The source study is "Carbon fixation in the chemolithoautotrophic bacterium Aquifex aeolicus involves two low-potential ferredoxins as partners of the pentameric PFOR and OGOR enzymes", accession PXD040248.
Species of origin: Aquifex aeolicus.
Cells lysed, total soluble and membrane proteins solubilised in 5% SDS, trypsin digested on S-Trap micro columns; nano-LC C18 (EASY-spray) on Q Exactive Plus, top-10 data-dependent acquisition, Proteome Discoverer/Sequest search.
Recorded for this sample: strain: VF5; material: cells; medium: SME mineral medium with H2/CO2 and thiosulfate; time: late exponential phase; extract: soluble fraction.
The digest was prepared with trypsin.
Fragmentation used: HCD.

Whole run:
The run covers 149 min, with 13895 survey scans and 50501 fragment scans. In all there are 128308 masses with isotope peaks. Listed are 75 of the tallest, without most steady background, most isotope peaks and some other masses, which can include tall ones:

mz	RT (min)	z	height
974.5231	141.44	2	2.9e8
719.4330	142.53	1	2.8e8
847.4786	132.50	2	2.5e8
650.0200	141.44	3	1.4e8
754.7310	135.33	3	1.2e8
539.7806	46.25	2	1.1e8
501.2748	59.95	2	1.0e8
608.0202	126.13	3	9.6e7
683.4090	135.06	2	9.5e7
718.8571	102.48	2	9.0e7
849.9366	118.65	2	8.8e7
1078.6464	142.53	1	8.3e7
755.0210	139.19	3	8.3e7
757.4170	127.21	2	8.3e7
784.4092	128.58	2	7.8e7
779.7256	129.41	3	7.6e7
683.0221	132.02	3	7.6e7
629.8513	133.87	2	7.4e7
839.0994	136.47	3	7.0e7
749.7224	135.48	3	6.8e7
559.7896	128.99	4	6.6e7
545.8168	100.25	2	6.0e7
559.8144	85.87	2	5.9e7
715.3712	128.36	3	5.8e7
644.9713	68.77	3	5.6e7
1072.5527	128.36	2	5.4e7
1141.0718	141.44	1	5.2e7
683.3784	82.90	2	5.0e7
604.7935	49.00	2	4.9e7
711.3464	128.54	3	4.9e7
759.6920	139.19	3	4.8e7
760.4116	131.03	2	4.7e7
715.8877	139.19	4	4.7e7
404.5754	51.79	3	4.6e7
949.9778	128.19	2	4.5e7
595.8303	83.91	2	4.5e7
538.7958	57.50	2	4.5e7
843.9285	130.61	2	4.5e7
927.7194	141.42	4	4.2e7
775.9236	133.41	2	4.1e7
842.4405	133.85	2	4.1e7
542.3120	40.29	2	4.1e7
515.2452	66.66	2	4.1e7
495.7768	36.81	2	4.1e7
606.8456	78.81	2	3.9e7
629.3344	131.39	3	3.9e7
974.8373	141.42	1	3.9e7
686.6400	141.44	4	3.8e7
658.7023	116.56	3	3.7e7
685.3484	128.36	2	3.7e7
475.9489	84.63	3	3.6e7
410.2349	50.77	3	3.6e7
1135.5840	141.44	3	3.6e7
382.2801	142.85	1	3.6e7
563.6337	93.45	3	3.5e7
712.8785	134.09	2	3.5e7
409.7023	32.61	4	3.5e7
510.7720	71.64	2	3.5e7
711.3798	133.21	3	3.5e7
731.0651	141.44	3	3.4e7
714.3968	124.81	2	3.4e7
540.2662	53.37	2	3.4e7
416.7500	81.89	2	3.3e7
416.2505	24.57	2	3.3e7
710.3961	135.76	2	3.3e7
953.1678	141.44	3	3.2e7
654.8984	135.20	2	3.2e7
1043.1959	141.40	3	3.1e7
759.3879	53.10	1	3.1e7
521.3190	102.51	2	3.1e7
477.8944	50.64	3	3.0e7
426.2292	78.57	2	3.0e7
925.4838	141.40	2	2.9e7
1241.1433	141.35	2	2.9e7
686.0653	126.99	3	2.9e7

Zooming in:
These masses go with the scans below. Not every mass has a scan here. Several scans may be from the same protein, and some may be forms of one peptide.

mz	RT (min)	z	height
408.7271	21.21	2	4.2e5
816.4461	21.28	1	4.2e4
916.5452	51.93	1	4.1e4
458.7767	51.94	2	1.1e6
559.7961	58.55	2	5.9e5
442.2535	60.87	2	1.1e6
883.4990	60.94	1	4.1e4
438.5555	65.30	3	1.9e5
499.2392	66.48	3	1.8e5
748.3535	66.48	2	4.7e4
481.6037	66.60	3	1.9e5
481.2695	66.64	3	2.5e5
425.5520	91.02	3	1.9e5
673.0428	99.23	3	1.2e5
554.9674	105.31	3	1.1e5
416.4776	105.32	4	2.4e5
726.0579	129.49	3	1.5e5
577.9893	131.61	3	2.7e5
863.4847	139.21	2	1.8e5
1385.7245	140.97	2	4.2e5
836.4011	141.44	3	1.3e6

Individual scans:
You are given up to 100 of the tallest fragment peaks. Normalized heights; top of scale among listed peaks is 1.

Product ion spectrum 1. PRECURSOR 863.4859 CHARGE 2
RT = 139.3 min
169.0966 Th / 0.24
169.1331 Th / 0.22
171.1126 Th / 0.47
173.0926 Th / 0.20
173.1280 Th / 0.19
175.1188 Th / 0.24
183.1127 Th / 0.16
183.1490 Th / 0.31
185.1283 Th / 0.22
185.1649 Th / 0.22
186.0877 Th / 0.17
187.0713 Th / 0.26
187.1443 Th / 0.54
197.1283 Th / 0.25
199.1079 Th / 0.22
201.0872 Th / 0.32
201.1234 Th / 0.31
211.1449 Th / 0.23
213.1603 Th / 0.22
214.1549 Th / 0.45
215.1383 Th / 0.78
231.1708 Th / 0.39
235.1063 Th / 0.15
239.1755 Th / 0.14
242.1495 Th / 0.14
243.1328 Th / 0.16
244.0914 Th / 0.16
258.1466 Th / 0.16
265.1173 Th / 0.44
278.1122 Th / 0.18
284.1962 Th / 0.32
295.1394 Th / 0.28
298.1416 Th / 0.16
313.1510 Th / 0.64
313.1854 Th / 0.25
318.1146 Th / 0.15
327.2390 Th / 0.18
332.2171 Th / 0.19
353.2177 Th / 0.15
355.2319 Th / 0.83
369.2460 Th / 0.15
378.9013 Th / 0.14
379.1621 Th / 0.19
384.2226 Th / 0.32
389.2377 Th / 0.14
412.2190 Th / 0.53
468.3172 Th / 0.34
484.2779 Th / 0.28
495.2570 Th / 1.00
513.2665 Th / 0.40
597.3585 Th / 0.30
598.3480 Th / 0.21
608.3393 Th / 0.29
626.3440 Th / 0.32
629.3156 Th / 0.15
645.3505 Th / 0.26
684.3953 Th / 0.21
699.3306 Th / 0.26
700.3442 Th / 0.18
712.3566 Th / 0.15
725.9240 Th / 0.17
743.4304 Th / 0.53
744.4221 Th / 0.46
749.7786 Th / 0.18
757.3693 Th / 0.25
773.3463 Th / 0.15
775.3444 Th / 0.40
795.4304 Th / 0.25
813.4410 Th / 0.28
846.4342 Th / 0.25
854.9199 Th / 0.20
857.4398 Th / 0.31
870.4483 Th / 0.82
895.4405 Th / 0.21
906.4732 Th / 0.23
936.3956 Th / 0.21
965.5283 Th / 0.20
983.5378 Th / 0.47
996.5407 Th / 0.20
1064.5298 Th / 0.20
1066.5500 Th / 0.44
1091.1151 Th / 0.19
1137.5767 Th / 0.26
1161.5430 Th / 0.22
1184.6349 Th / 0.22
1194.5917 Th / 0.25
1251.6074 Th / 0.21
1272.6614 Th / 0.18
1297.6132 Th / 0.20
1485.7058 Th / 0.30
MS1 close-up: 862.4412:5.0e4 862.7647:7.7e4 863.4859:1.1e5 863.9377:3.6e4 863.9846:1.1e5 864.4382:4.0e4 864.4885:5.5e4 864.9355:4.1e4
ID: AVIALESEGIPTNVTLV
Confidence in the match: 0.99
Other candidates: none found
Annotation: 355.23 is b4, 870.45 is b9, 313.15 is PTN internal, 412.22 is PTNV internal, 743.43 is y7, 171.11 is b2, 983.54 is b10, 513.27 is PTNVT internal, 231.17 is y2, 468.32 is b5, 284.20 is b3, 597.36 is b6, 813.44 is b8, 295.14 is PTN-H2O internal, 795.43 is b8-H2O, 213.16 is y2-H2O, 684.40 is b7, 965.53 is b10-H2O, 332.22 is y3, 327.24 is a4

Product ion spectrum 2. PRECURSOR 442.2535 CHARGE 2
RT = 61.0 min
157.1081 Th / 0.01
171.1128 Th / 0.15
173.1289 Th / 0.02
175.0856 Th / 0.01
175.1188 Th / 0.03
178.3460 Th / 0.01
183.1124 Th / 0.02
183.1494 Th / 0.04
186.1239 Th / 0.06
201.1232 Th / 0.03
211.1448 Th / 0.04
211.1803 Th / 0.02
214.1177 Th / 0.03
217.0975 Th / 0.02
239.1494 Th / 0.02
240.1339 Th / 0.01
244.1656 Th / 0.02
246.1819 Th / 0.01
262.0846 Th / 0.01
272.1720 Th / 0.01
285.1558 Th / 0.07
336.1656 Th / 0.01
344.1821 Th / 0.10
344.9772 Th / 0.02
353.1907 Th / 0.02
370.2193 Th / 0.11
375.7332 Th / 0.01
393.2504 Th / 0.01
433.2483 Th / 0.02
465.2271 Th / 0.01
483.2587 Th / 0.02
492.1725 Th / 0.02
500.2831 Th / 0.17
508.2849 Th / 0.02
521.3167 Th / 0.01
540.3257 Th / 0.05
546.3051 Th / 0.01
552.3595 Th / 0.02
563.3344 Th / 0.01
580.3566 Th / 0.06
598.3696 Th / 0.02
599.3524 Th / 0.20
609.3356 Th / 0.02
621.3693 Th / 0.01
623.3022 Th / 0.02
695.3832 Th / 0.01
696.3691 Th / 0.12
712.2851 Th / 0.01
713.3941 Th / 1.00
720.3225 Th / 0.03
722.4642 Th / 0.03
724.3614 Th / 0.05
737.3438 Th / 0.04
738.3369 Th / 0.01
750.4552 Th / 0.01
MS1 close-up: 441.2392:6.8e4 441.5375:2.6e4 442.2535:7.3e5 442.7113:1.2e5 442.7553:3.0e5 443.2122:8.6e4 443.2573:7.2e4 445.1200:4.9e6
ID: GINVRPLD
Confidence in the match: 0.99
Other candidates: none found
Annotation: 713.39 is y6, 599.35 is y5, 500.28 is y4, 171.11 is b2, 696.37 is y6-NH3, 370.22 is NVR internal, 344.18 is y3, 285.16 is b3, 186.12 is NV-CO internal, 540.33 is b5, 211.14 is PL internal, 183.15 is PL-CO internal, 722.46 is a7, 214.12 is NV internal, 483.26 is y4-NH3, 433.25 is precursor-H2O^2+, 695.38 is y6-H2O, 750.46 is b7, 375.73 is b7^2+
Likely also present: FNDDFVK (2+, m/z 442.71): 246.18 is y2, 393.25 is y3, 492.17 is b4, 623.30 is y5, 737.34 is y6

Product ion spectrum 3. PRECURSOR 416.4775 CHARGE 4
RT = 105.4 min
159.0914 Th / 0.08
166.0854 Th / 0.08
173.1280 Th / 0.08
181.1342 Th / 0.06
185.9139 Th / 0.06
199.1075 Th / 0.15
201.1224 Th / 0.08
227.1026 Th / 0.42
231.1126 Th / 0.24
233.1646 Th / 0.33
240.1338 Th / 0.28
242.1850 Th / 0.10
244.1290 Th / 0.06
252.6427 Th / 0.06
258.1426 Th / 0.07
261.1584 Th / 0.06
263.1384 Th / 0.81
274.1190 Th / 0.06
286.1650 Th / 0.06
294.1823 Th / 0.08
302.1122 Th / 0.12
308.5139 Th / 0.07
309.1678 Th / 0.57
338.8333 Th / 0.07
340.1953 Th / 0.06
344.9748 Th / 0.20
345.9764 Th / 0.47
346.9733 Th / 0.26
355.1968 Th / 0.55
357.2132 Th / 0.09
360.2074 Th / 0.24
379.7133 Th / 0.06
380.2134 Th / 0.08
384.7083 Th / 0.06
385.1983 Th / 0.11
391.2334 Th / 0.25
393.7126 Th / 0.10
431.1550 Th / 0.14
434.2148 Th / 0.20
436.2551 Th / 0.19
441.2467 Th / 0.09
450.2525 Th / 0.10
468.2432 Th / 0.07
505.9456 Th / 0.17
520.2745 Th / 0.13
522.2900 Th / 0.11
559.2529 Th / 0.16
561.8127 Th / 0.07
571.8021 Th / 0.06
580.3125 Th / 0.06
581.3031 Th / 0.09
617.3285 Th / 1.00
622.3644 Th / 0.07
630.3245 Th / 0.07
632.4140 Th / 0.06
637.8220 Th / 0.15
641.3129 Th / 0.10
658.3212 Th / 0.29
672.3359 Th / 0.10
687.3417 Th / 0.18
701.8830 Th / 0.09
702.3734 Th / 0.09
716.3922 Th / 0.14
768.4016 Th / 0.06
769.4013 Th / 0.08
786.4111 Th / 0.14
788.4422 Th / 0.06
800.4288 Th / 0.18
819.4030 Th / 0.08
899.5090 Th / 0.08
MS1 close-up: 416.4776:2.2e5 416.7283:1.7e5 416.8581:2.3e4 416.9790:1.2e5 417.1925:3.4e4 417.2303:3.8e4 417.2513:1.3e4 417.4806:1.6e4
ID: FLKDWEKVPEKPF
Confidence in the match: 0.99
Other candidates: none found
Annotation: 617.33 is y5, 263.14 is y2, 309.17 is y5^2+, 355.20 is PEK internal, 233.16 is a2, 391.23 is y3, 505.95 is y12^3+, 559.25 is KDWE internal, 637.82 is y10^2+, 431.16 is DWE internal, 716.39 is y6, 520.27 is y4, 357.21 is LKD internal, 159.09 is W immonium, 819.40 is b6, 166.09 is y1, 468.24 is y11^3+, 261.16 is b2, 244.13 is b4-NH3^2+, 580.31 is y9^2+, 252.64 is b4^2+, 571.80 is y9-NH3^2+

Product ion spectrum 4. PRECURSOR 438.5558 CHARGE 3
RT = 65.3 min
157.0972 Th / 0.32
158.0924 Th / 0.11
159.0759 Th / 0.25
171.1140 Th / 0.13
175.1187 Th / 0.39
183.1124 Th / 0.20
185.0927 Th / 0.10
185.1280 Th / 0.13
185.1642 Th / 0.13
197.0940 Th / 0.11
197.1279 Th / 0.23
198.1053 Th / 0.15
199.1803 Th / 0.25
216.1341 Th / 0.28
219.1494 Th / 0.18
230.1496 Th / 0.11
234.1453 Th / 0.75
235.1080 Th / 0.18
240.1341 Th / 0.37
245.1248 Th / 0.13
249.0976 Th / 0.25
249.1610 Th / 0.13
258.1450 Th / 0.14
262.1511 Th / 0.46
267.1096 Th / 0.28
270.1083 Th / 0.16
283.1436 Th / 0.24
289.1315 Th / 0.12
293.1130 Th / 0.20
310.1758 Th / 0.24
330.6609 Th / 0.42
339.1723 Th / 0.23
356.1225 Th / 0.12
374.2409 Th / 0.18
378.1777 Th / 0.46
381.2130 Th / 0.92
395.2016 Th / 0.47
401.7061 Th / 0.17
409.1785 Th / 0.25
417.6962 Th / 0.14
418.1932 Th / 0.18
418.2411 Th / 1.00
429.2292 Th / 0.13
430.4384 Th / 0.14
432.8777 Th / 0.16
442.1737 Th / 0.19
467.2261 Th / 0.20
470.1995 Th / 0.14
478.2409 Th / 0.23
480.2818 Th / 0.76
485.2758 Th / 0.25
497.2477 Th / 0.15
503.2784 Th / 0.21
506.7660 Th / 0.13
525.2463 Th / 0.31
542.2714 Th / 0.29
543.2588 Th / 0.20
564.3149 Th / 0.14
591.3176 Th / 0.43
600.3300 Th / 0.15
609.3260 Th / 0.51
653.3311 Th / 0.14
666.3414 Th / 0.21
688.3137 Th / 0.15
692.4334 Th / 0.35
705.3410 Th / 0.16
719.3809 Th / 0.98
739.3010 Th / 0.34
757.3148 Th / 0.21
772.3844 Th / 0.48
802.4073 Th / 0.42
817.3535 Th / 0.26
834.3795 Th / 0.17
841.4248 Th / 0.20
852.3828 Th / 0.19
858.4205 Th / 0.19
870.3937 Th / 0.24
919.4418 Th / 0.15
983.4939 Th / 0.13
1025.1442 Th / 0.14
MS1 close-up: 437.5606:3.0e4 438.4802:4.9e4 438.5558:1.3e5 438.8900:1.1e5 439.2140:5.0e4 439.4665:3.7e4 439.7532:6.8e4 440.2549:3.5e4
ID: KEHFYEVFSK
Confidence in the match: 0.99
Other candidates: none found
Annotation: 381.21 is y3, 480.28 is y4, 234.15 is y2, 609.33 is y5, 772.38 is y6, 395.20 is b3, 378.18 is b3-NH3, 591.32 is y5-H2O, 240.13 is b2-H2O, 525.25 is b4-NH3, 542.27 is b4, 216.13 is y2-H2O, 817.35 is b6-NH3, 409.18 is b6-NH3^2+, 467.23 is b7^2+, 834.38 is b6, 705.34 is b5, 432.88 is precursor-NH3^3+, 688.31 is b5-NH3, 198.11 is b3^2+, 258.15 is b2, 417.70 is b6^2+, 230.15 is a2

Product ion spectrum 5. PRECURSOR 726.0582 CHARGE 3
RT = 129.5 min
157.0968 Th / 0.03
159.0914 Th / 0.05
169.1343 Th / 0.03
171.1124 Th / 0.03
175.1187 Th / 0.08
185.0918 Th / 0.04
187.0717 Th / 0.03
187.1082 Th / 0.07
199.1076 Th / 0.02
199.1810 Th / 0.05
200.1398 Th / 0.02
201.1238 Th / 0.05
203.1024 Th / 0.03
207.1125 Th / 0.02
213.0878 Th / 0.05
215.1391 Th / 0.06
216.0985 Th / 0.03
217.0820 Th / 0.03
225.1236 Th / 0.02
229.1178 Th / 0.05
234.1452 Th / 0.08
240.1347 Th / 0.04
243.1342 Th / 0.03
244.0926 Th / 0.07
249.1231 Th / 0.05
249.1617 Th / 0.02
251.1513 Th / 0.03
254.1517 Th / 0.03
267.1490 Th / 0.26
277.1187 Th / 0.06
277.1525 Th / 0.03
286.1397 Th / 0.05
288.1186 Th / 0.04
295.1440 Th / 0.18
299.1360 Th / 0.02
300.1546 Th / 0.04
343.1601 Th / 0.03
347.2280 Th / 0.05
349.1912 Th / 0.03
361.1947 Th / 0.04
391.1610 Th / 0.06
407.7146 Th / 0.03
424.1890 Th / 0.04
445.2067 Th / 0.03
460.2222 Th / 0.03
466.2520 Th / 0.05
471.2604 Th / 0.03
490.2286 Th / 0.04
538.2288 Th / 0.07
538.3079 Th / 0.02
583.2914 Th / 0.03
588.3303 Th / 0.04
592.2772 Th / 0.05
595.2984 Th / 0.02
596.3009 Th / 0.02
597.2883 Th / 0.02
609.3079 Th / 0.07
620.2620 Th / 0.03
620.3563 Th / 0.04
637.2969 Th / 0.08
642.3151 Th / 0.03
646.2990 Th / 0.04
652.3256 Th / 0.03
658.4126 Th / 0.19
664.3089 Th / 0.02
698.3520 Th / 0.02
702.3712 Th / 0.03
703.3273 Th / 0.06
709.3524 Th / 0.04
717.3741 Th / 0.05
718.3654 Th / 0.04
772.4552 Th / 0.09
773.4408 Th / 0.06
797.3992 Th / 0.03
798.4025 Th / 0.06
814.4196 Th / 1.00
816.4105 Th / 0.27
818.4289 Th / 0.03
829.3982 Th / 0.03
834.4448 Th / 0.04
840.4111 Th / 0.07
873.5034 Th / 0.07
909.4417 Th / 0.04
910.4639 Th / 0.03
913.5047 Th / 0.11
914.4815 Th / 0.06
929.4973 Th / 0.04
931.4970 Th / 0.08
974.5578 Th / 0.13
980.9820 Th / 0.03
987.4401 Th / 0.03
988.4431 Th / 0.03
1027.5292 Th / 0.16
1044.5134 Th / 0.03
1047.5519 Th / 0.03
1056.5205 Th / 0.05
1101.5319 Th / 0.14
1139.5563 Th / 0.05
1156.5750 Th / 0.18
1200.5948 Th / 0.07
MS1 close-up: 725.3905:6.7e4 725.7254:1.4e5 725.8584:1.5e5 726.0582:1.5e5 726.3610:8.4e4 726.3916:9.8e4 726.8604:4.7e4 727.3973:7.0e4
ID: KAMEWGILDGVTTNPTLISK picked at isotope +2
Confidence in the match: 0.99
Other candidates: none found
Annotation: 816.41 is b7, 658.41 is y6, 1101.53 is b10, 974.56 is y9, 913.50 is y17-H2O^2+, 772.46 is y7, 234.15 is y2, 873.50 is y8, 1200.59 is b11, 703.33 is b6, 914.48 is b17^2+, 798.40 is b7-H2O, 286.14 is LDG internal, 347.23 is y3, 159.09 is W immonium, 646.30 is b5, 929.50 is b8, 460.22 is b4, 1044.51 is b9, 642.32 is b12-H2O^2+, 343.16 is b6-H2O^2+, 200.14 is b2

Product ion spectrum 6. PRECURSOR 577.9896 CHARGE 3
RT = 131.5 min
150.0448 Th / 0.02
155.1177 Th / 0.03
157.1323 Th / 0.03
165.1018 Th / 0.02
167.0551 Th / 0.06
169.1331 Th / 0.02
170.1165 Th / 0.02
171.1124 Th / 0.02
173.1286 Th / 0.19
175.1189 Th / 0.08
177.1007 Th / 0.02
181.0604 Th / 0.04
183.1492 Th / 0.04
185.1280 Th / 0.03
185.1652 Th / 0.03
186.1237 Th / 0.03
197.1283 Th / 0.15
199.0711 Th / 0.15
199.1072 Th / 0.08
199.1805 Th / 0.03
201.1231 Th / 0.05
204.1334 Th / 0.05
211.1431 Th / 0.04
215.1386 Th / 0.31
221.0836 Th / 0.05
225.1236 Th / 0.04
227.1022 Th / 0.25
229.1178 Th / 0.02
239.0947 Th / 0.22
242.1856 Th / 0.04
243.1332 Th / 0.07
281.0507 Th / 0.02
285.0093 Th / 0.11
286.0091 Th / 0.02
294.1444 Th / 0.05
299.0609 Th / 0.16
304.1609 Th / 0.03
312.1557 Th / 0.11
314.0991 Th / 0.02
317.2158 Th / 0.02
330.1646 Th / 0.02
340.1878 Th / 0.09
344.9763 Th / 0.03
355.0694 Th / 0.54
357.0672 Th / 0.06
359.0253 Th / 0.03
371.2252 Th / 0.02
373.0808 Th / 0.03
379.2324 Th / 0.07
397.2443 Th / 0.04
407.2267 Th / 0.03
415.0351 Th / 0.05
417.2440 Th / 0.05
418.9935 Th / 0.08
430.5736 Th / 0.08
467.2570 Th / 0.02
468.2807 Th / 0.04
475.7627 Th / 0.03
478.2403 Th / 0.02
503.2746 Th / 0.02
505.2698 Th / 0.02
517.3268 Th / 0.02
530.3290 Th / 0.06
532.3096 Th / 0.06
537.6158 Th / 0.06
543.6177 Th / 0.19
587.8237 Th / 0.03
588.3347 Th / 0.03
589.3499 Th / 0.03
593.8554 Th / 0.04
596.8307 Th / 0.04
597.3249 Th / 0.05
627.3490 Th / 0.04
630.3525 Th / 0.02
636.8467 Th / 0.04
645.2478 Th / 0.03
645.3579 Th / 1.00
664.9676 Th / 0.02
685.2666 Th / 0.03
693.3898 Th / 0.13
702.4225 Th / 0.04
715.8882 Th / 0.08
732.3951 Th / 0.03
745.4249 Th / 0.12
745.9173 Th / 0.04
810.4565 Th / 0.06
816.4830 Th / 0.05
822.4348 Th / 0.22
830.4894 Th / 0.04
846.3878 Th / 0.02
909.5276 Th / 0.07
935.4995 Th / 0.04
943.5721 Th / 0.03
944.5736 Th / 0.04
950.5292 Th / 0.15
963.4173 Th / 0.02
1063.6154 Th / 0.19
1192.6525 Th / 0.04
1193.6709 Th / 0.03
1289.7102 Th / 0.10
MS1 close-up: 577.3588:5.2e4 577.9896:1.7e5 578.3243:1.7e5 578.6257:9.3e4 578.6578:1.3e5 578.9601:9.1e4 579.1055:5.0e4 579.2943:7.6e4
ID: EISIPELKEYLLER
Confidence in the match: 0.99
Other candidates: none found
Annotation: 645.36 is y10^2+, 215.14 is a2, 822.43 is y6, 1063.62 is y8, 950.53 is y7, 693.39 is y5, 312.16 is b3-H2O, 1289.71 is y10, 340.19 is IPE internal, 175.12 is y1, 243.13 is b2, 530.33 is y4, 532.31 is y8^2+, 597.32 is PELKE internal, 417.24 is y3, 1192.65 is y9, 468.28 is PELK internal, 225.12 is b2-H2O, 596.83 is y9^2+, 636.85 is y10-NH3^2+, 587.82 is y9-H2O^2+, 304.16 is y2, 475.76 is y7^2+, 467.26 is y7-NH3^2+, 330.16 is b3, 371.23 is ELK internal

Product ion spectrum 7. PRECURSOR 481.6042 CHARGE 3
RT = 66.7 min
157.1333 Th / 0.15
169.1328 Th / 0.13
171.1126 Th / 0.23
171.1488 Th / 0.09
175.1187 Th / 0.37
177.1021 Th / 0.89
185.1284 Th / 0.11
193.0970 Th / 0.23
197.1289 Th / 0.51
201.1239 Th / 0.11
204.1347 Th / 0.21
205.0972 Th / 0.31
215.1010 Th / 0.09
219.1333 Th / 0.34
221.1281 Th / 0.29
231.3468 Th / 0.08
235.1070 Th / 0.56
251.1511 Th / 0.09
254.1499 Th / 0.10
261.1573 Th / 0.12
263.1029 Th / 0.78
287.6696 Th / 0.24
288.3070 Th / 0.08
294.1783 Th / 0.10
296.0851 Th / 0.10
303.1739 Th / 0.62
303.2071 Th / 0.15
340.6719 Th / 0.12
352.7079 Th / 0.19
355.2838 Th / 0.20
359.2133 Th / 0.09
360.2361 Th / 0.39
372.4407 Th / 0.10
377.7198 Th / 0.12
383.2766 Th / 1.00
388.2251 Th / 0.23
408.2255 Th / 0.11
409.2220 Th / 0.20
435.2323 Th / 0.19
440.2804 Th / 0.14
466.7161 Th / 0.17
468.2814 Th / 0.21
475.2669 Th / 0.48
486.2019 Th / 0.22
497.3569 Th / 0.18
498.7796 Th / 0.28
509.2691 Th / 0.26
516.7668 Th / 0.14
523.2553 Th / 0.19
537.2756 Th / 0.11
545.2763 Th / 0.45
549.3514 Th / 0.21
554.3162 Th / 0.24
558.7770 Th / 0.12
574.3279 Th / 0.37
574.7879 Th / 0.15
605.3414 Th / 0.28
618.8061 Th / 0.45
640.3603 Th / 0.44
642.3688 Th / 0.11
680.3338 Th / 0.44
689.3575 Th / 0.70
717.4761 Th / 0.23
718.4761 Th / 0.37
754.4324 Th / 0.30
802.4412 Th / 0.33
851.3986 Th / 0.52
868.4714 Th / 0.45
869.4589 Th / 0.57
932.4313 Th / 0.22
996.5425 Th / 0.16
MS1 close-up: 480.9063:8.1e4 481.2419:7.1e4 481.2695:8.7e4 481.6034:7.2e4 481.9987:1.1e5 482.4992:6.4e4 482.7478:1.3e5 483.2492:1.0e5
ID: RIIPC(+57.02)LDVDKGR picked at isotope +1
Confidence in the match: 0.99
Other candidates: none found
Annotation: 383.28 is b3, 689.36 is y6, 475.27 is y4, 868.47 is b7, 640.36 is b5, 360.24 is y3, 175.12 is y1, 574.33 is y5, 802.44 is y7, 287.67 is y5^2+, 486.20 is PC(+57.02)LD internal, 355.28 is a3

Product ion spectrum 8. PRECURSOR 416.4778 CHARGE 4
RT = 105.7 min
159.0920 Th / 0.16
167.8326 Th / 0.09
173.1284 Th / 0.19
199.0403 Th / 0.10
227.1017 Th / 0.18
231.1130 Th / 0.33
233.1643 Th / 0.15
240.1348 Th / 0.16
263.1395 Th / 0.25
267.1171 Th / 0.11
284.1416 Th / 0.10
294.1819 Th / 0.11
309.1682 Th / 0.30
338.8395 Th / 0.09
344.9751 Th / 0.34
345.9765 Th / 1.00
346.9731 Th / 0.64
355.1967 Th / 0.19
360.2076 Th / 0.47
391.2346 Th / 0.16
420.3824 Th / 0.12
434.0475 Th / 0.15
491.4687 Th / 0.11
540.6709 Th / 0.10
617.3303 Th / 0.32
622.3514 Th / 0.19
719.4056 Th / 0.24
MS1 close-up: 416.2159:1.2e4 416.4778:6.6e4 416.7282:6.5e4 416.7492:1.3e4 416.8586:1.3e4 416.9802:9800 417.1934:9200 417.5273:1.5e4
The same precursor as scan 3 and at about the same time. Recurring here: that scan's y2, y3, y5 and y5^2+.
ID: FLKDWEKVPEKPF
Confidence in the match: 0.90
Other candidates: none found
Annotation: 617.33 is y5, 309.17 is y5^2+, 263.14 is y2, 355.20 is PEK internal, 391.23 is y3, 159.09 is W immonium, 233.16 is a2

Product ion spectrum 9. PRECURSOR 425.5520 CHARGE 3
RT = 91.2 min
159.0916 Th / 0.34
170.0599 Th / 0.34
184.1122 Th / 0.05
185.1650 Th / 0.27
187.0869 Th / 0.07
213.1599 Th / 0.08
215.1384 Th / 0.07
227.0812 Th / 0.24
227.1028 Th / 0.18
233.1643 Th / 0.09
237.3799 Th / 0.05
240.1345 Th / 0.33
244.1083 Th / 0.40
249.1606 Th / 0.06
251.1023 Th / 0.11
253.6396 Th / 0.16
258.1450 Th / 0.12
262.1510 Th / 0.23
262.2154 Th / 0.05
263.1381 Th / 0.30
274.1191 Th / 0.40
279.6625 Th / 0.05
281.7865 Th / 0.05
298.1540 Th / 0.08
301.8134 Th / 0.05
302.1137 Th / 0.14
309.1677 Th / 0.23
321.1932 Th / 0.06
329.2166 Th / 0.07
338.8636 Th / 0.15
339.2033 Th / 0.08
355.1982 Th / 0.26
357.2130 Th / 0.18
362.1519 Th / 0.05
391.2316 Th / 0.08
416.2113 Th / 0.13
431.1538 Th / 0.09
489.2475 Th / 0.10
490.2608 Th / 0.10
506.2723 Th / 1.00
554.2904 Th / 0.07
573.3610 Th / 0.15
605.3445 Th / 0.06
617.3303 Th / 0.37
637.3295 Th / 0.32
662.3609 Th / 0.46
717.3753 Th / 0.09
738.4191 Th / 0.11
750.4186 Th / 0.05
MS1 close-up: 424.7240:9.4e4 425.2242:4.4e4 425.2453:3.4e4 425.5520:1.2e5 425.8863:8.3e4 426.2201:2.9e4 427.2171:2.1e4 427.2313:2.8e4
Relative to scan 3, this peptide measures about 388.25 Da lighter. Shared peaks include that scan's y2, y3, y5 and y5^2+. Shifted by that mass: scan 3's b6 to 431.15 (b3 here).
ID: DWEKVPEKPF
Confidence in the match: 0.99
Other candidates: none found
Annotation: 274.12 is a2, 617.33 is y5, 159.09 is W immonium, 263.14 is y2, 355.20 is PEK internal, 309.17 is y5^2+, 357.21 is EKV internal, 302.11 is b2, 431.15 is b3, 391.23 is y3, 339.20 is EKV-H2O internal

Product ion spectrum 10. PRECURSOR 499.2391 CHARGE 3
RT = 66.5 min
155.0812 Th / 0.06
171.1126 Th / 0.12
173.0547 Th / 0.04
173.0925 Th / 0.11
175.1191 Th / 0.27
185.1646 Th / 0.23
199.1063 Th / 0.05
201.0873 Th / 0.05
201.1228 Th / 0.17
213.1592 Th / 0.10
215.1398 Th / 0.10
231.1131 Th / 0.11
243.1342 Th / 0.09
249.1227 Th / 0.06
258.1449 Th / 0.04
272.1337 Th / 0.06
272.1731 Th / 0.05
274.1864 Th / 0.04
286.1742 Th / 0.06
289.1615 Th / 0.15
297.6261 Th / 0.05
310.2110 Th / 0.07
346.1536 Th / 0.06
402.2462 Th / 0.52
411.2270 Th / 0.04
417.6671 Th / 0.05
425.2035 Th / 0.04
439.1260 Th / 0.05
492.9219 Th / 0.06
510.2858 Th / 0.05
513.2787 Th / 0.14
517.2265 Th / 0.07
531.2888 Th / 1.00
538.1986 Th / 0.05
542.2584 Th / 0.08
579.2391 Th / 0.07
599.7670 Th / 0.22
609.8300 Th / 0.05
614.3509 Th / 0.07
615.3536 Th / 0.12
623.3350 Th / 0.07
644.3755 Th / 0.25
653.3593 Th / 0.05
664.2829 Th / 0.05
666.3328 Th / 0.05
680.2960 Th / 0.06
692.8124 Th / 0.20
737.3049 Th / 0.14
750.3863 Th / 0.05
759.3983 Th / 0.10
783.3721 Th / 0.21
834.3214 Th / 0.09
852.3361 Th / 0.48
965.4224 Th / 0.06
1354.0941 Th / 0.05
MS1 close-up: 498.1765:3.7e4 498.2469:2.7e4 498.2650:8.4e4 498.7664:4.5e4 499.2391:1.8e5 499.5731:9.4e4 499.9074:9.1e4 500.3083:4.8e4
ID: DGTKDGYDIELNR
Confidence in the match: 0.99
Other candidates: none found
Annotation: 531.29 is y4, 402.25 is y3, 852.34 is b8, 175.12 is y1, 644.38 is y5, 289.16 is y2, 513.28 is y4-H2O, 737.30 is b7, 759.40 is y6, 215.14 is IE-CO internal, 834.32 is b8-H2O, 243.13 is IE internal, 517.23 is b5, 272.13 is y2-NH3, 965.42 is b9, 417.67 is b8-H2O^2+, 173.05 is b2

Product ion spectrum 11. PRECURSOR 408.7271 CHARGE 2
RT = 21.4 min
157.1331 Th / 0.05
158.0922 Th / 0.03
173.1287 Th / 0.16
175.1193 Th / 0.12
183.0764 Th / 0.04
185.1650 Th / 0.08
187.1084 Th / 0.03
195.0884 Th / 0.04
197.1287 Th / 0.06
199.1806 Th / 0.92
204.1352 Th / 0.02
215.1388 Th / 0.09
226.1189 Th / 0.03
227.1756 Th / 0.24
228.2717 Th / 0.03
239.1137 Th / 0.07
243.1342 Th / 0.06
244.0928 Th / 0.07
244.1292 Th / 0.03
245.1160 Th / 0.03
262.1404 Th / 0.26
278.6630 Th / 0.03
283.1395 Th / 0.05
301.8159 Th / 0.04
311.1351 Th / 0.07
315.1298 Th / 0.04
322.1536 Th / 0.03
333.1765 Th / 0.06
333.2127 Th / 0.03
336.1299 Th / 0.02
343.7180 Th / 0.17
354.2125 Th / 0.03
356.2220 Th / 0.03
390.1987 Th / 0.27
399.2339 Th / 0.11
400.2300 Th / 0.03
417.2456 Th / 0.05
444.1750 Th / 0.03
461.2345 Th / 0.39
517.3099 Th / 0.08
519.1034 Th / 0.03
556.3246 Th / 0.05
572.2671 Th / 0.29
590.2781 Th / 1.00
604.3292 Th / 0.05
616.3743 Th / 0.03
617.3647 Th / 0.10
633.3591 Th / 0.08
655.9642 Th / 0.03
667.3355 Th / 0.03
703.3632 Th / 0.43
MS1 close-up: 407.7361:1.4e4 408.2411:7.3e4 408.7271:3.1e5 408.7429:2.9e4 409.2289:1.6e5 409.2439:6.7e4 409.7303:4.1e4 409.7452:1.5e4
ID: LLEAGADK
Confidence in the match: 0.99
Other candidates: none found
Annotation: 590.28 is y6, 199.18 is a2, 703.36 is y7, 461.23 is y5, 572.27 is y6-H2O, 390.20 is y4, 262.14 is y2, 227.18 is b2, 215.14 is LE-CO internal, 244.09 is GAD internal, 333.18 is y3, 243.13 is LE internal, 315.13 is AGAD internal, 244.13 is y2-H2O, 245.12 is y2-NH3, 356.22 is b3

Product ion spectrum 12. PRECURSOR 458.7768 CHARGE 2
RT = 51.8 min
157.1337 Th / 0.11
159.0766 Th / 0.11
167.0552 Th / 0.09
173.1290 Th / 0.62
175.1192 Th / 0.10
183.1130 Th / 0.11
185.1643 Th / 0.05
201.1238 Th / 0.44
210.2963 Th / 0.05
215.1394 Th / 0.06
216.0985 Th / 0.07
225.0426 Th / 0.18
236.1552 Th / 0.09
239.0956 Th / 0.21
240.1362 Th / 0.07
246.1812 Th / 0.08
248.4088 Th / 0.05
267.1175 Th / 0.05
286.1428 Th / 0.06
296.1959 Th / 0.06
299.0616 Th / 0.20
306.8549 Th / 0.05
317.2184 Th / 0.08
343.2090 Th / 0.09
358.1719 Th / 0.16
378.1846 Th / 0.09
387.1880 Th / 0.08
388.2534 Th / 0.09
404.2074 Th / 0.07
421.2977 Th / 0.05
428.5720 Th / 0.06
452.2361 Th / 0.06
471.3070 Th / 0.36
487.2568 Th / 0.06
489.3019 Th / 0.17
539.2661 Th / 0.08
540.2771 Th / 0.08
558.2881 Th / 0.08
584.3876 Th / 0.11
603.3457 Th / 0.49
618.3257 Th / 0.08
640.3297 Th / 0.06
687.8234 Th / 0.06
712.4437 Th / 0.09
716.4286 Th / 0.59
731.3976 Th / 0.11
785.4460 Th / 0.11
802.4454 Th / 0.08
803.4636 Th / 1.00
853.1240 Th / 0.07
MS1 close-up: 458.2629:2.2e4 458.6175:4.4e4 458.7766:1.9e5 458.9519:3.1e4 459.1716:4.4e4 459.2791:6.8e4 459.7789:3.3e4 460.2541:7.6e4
ID: ISINTAAVK
Confidence in the match: 0.99
Other candidates: none found
Annotation: 803.46 is y8, 173.13 is a2, 716.43 is y7, 603.35 is y6, 201.12 is b2, 489.30 is y5, 358.17 is NTAA internal, 785.45 is y8-H2O, 183.11 is b2-H2O, 388.25 is y4, 317.22 is y3, 246.18 is y2, 216.10 is NT internal, 296.20 is b3-H2O

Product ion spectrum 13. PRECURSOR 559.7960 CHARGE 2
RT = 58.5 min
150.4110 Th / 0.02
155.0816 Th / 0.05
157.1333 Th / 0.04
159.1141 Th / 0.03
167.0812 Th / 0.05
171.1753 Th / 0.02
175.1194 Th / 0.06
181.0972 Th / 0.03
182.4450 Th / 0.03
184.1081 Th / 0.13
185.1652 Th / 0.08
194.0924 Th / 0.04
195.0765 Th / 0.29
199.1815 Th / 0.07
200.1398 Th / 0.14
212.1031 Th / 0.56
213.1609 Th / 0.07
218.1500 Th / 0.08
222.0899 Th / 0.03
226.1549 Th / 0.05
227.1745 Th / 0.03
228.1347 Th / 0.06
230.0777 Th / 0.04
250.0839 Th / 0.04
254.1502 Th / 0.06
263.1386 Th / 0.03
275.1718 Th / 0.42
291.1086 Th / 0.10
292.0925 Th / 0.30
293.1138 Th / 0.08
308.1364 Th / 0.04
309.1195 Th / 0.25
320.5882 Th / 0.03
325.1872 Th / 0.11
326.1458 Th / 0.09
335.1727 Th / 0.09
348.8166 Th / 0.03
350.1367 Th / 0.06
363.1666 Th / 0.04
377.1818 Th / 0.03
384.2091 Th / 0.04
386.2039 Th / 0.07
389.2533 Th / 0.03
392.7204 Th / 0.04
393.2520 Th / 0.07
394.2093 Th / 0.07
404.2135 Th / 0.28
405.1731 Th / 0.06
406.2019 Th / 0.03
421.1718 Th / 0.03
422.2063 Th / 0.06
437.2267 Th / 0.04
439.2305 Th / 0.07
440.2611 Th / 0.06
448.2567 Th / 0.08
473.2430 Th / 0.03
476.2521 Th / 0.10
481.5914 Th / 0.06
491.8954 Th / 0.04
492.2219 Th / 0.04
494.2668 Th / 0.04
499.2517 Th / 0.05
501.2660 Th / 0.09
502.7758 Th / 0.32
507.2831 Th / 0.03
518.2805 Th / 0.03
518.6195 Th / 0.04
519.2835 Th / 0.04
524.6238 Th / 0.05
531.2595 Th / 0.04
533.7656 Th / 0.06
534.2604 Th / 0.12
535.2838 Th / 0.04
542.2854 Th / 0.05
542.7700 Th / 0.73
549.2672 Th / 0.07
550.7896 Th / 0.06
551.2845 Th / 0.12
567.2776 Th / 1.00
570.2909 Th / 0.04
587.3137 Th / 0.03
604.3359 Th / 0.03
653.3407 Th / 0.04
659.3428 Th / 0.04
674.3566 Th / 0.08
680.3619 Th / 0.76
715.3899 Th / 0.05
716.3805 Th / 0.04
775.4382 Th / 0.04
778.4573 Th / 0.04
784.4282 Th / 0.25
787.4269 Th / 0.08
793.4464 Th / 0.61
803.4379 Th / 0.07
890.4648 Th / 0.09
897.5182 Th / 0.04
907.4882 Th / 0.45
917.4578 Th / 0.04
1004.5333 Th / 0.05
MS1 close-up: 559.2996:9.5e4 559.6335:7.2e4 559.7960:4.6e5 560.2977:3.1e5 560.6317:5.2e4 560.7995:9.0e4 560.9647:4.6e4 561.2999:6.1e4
ID: NPNLIYEGAK
Confidence in the match: 0.99
Other candidates: none found
Annotation: 567.28 is y5, 680.36 is y6, 793.45 is y7, 212.10 is b2, 907.49 is y8, 275.17 is y3, 502.78 is y9^2+, 195.08 is b2-NH3, 404.21 is y4, 309.12 is b3-NH3, 200.14 is y2-H2O, 184.11 is a2, 551.28 is precursor-NH3^2+, 325.19 is PNL internal, 326.15 is b3, 890.46 is y8-NH3, 293.11 is YE internal, 218.15 is y2, 386.20 is y4-H2O, 439.23 is b4, 549.27 is y5-H2O, 199.18 is LI-CO internal, 422.21 is b4-NH3, 228.13 is NL internal, 550.79 is precursor-H2O^2+, 350.14 is YEG internal, 1004.53 is y9, 194.09 is b2-H2O, 308.14 is b3-H2O, 519.28 is LIYE internal, 775.44 is y7-H2O, 535.28 is b5-NH3, 421.17 is YEGA internal, 227.17 is LI internal

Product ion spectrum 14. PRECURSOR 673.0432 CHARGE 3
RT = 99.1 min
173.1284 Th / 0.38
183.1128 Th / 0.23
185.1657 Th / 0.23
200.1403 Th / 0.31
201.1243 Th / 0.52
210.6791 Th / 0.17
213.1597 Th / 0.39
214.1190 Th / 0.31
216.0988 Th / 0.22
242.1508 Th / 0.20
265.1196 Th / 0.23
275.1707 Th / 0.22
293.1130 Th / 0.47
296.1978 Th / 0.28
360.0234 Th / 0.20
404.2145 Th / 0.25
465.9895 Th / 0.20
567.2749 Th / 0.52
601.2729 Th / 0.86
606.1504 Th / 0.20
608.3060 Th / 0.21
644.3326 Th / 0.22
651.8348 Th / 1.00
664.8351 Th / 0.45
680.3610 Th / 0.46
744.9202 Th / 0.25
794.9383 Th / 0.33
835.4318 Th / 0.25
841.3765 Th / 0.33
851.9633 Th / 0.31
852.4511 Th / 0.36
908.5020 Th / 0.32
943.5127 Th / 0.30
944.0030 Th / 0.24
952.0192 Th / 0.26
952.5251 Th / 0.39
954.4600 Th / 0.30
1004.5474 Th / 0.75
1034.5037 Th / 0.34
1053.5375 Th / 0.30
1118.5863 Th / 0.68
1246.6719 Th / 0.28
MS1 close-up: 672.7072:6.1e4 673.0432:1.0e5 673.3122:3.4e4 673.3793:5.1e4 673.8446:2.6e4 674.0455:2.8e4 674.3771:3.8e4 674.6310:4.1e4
ID: ISINTAAVKNPNLIYEGAK picked at isotope +1
Confidence in the match: 0.99
Other candidates: none found
Annotation: 1004.55 is y9, 1118.59 is y10, 201.12 is b2, 567.27 is y5, 293.11 is YE internal, 680.36 is y6, 952.53 is y18^2+ M+1, 173.13 is a2, 794.94 is y15^2+, 908.50 is y17^2+, 200.14 is y2-H2O, 851.96 is y16^2+, 943.51 is y18-NH3^2+, 296.20 is b3-H2O, 1246.67 is y11, 952.02 is y18^2+, 404.21 is y4, 183.11 is b2-H2O, 265.12 is YE-CO internal, 275.17 is y3, 216.10 is NT internal, 242.15 is AAV internal

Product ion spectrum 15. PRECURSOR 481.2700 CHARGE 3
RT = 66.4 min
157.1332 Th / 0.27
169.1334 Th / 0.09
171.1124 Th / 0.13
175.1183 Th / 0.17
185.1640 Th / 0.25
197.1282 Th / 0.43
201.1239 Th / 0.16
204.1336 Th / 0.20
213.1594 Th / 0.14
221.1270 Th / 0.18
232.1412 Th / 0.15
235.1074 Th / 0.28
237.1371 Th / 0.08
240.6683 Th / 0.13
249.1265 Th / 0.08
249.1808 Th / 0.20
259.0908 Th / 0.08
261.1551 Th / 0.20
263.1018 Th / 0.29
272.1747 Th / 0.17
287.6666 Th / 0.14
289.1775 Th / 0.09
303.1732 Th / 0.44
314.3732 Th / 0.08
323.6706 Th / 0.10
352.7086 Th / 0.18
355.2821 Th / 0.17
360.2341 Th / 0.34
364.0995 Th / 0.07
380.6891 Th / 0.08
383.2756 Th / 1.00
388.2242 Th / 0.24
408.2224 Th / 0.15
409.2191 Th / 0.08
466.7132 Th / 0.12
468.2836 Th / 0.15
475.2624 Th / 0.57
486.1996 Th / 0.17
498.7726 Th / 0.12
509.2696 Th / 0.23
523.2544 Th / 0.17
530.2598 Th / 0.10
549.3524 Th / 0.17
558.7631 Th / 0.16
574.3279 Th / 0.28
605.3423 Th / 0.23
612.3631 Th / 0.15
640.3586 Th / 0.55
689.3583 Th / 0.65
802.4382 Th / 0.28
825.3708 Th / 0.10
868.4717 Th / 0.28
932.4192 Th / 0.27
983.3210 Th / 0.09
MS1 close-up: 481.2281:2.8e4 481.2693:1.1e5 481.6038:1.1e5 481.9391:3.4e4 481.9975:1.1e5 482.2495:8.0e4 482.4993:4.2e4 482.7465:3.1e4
ID: RIIPC(+57.02)LDVDKGR
Confidence in the match: 0.99
Other candidates: none found
Annotation: 383.28 is b3, 689.36 is y6, 475.26 is y4, 640.36 is b5, 360.23 is y3, 868.47 is b7, 574.33 is y5, 802.44 is y7, 355.28 is a3, 175.12 is y1, 486.20 is PC(+57.02)LD internal, 232.14 is y2, 612.36 is a5, 287.67 is y5^2+, 240.67 is b4^2+, 530.26 is y9^2+

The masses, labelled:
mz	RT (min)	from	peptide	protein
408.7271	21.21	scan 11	LLEAGADK	hisF
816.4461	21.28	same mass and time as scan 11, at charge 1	LLEAGADK	hisF
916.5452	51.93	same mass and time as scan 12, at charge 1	ISINTAAVK	hisF
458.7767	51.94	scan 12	ISINTAAVK	hisF
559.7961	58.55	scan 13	NPNLIYEGAK	hisF
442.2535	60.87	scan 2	GINVRPLD	hisF
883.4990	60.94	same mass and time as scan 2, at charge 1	GINVRPLD	hisF
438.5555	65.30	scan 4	KEHFYEVFSK	hisF
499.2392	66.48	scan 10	DGTKDGYDIELNR	hisF
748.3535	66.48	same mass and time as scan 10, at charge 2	DGTKDGYDIELNR	hisF
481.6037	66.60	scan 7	RIIPC(+57.02)LDVDKGR picked at isotope +1	hisF
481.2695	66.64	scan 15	RIIPC(+57.02)LDVDKGR	hisF
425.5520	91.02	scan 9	DWEKVPEKPF	tal
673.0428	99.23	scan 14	ISINTAAVKNPNLIYEGAK picked at isotope +1	hisF
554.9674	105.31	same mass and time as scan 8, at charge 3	FLKDWEKVPEKPF	tal
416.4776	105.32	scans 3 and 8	FLKDWEKVPEKPF	tal
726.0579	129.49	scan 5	KAMEWGILDGVTTNPTLISK picked at isotope +2	tal
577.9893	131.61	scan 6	EISIPELKEYLLER	hisF
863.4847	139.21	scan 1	AVIALESEGIPTNVTLV	tal
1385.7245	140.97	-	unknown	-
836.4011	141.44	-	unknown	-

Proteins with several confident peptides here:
- Scans 1, 3, 5, 8 and 9: 4 peptides of Probable transaldolase (tal, O66520). These scans cover residues 15-34, 93-109 and 205-217 of its 217 residues.
- Scans 2, 4, 6, 7, 10, 11, 12, 13, 14 and 15: 9 peptides of Imidazole glycerol phosphate synthase subunit HisF (hisF, O66567). These scans cover residues 5-16, 92-118, 176-188, 207-216 and 232-253 of its 253 residues.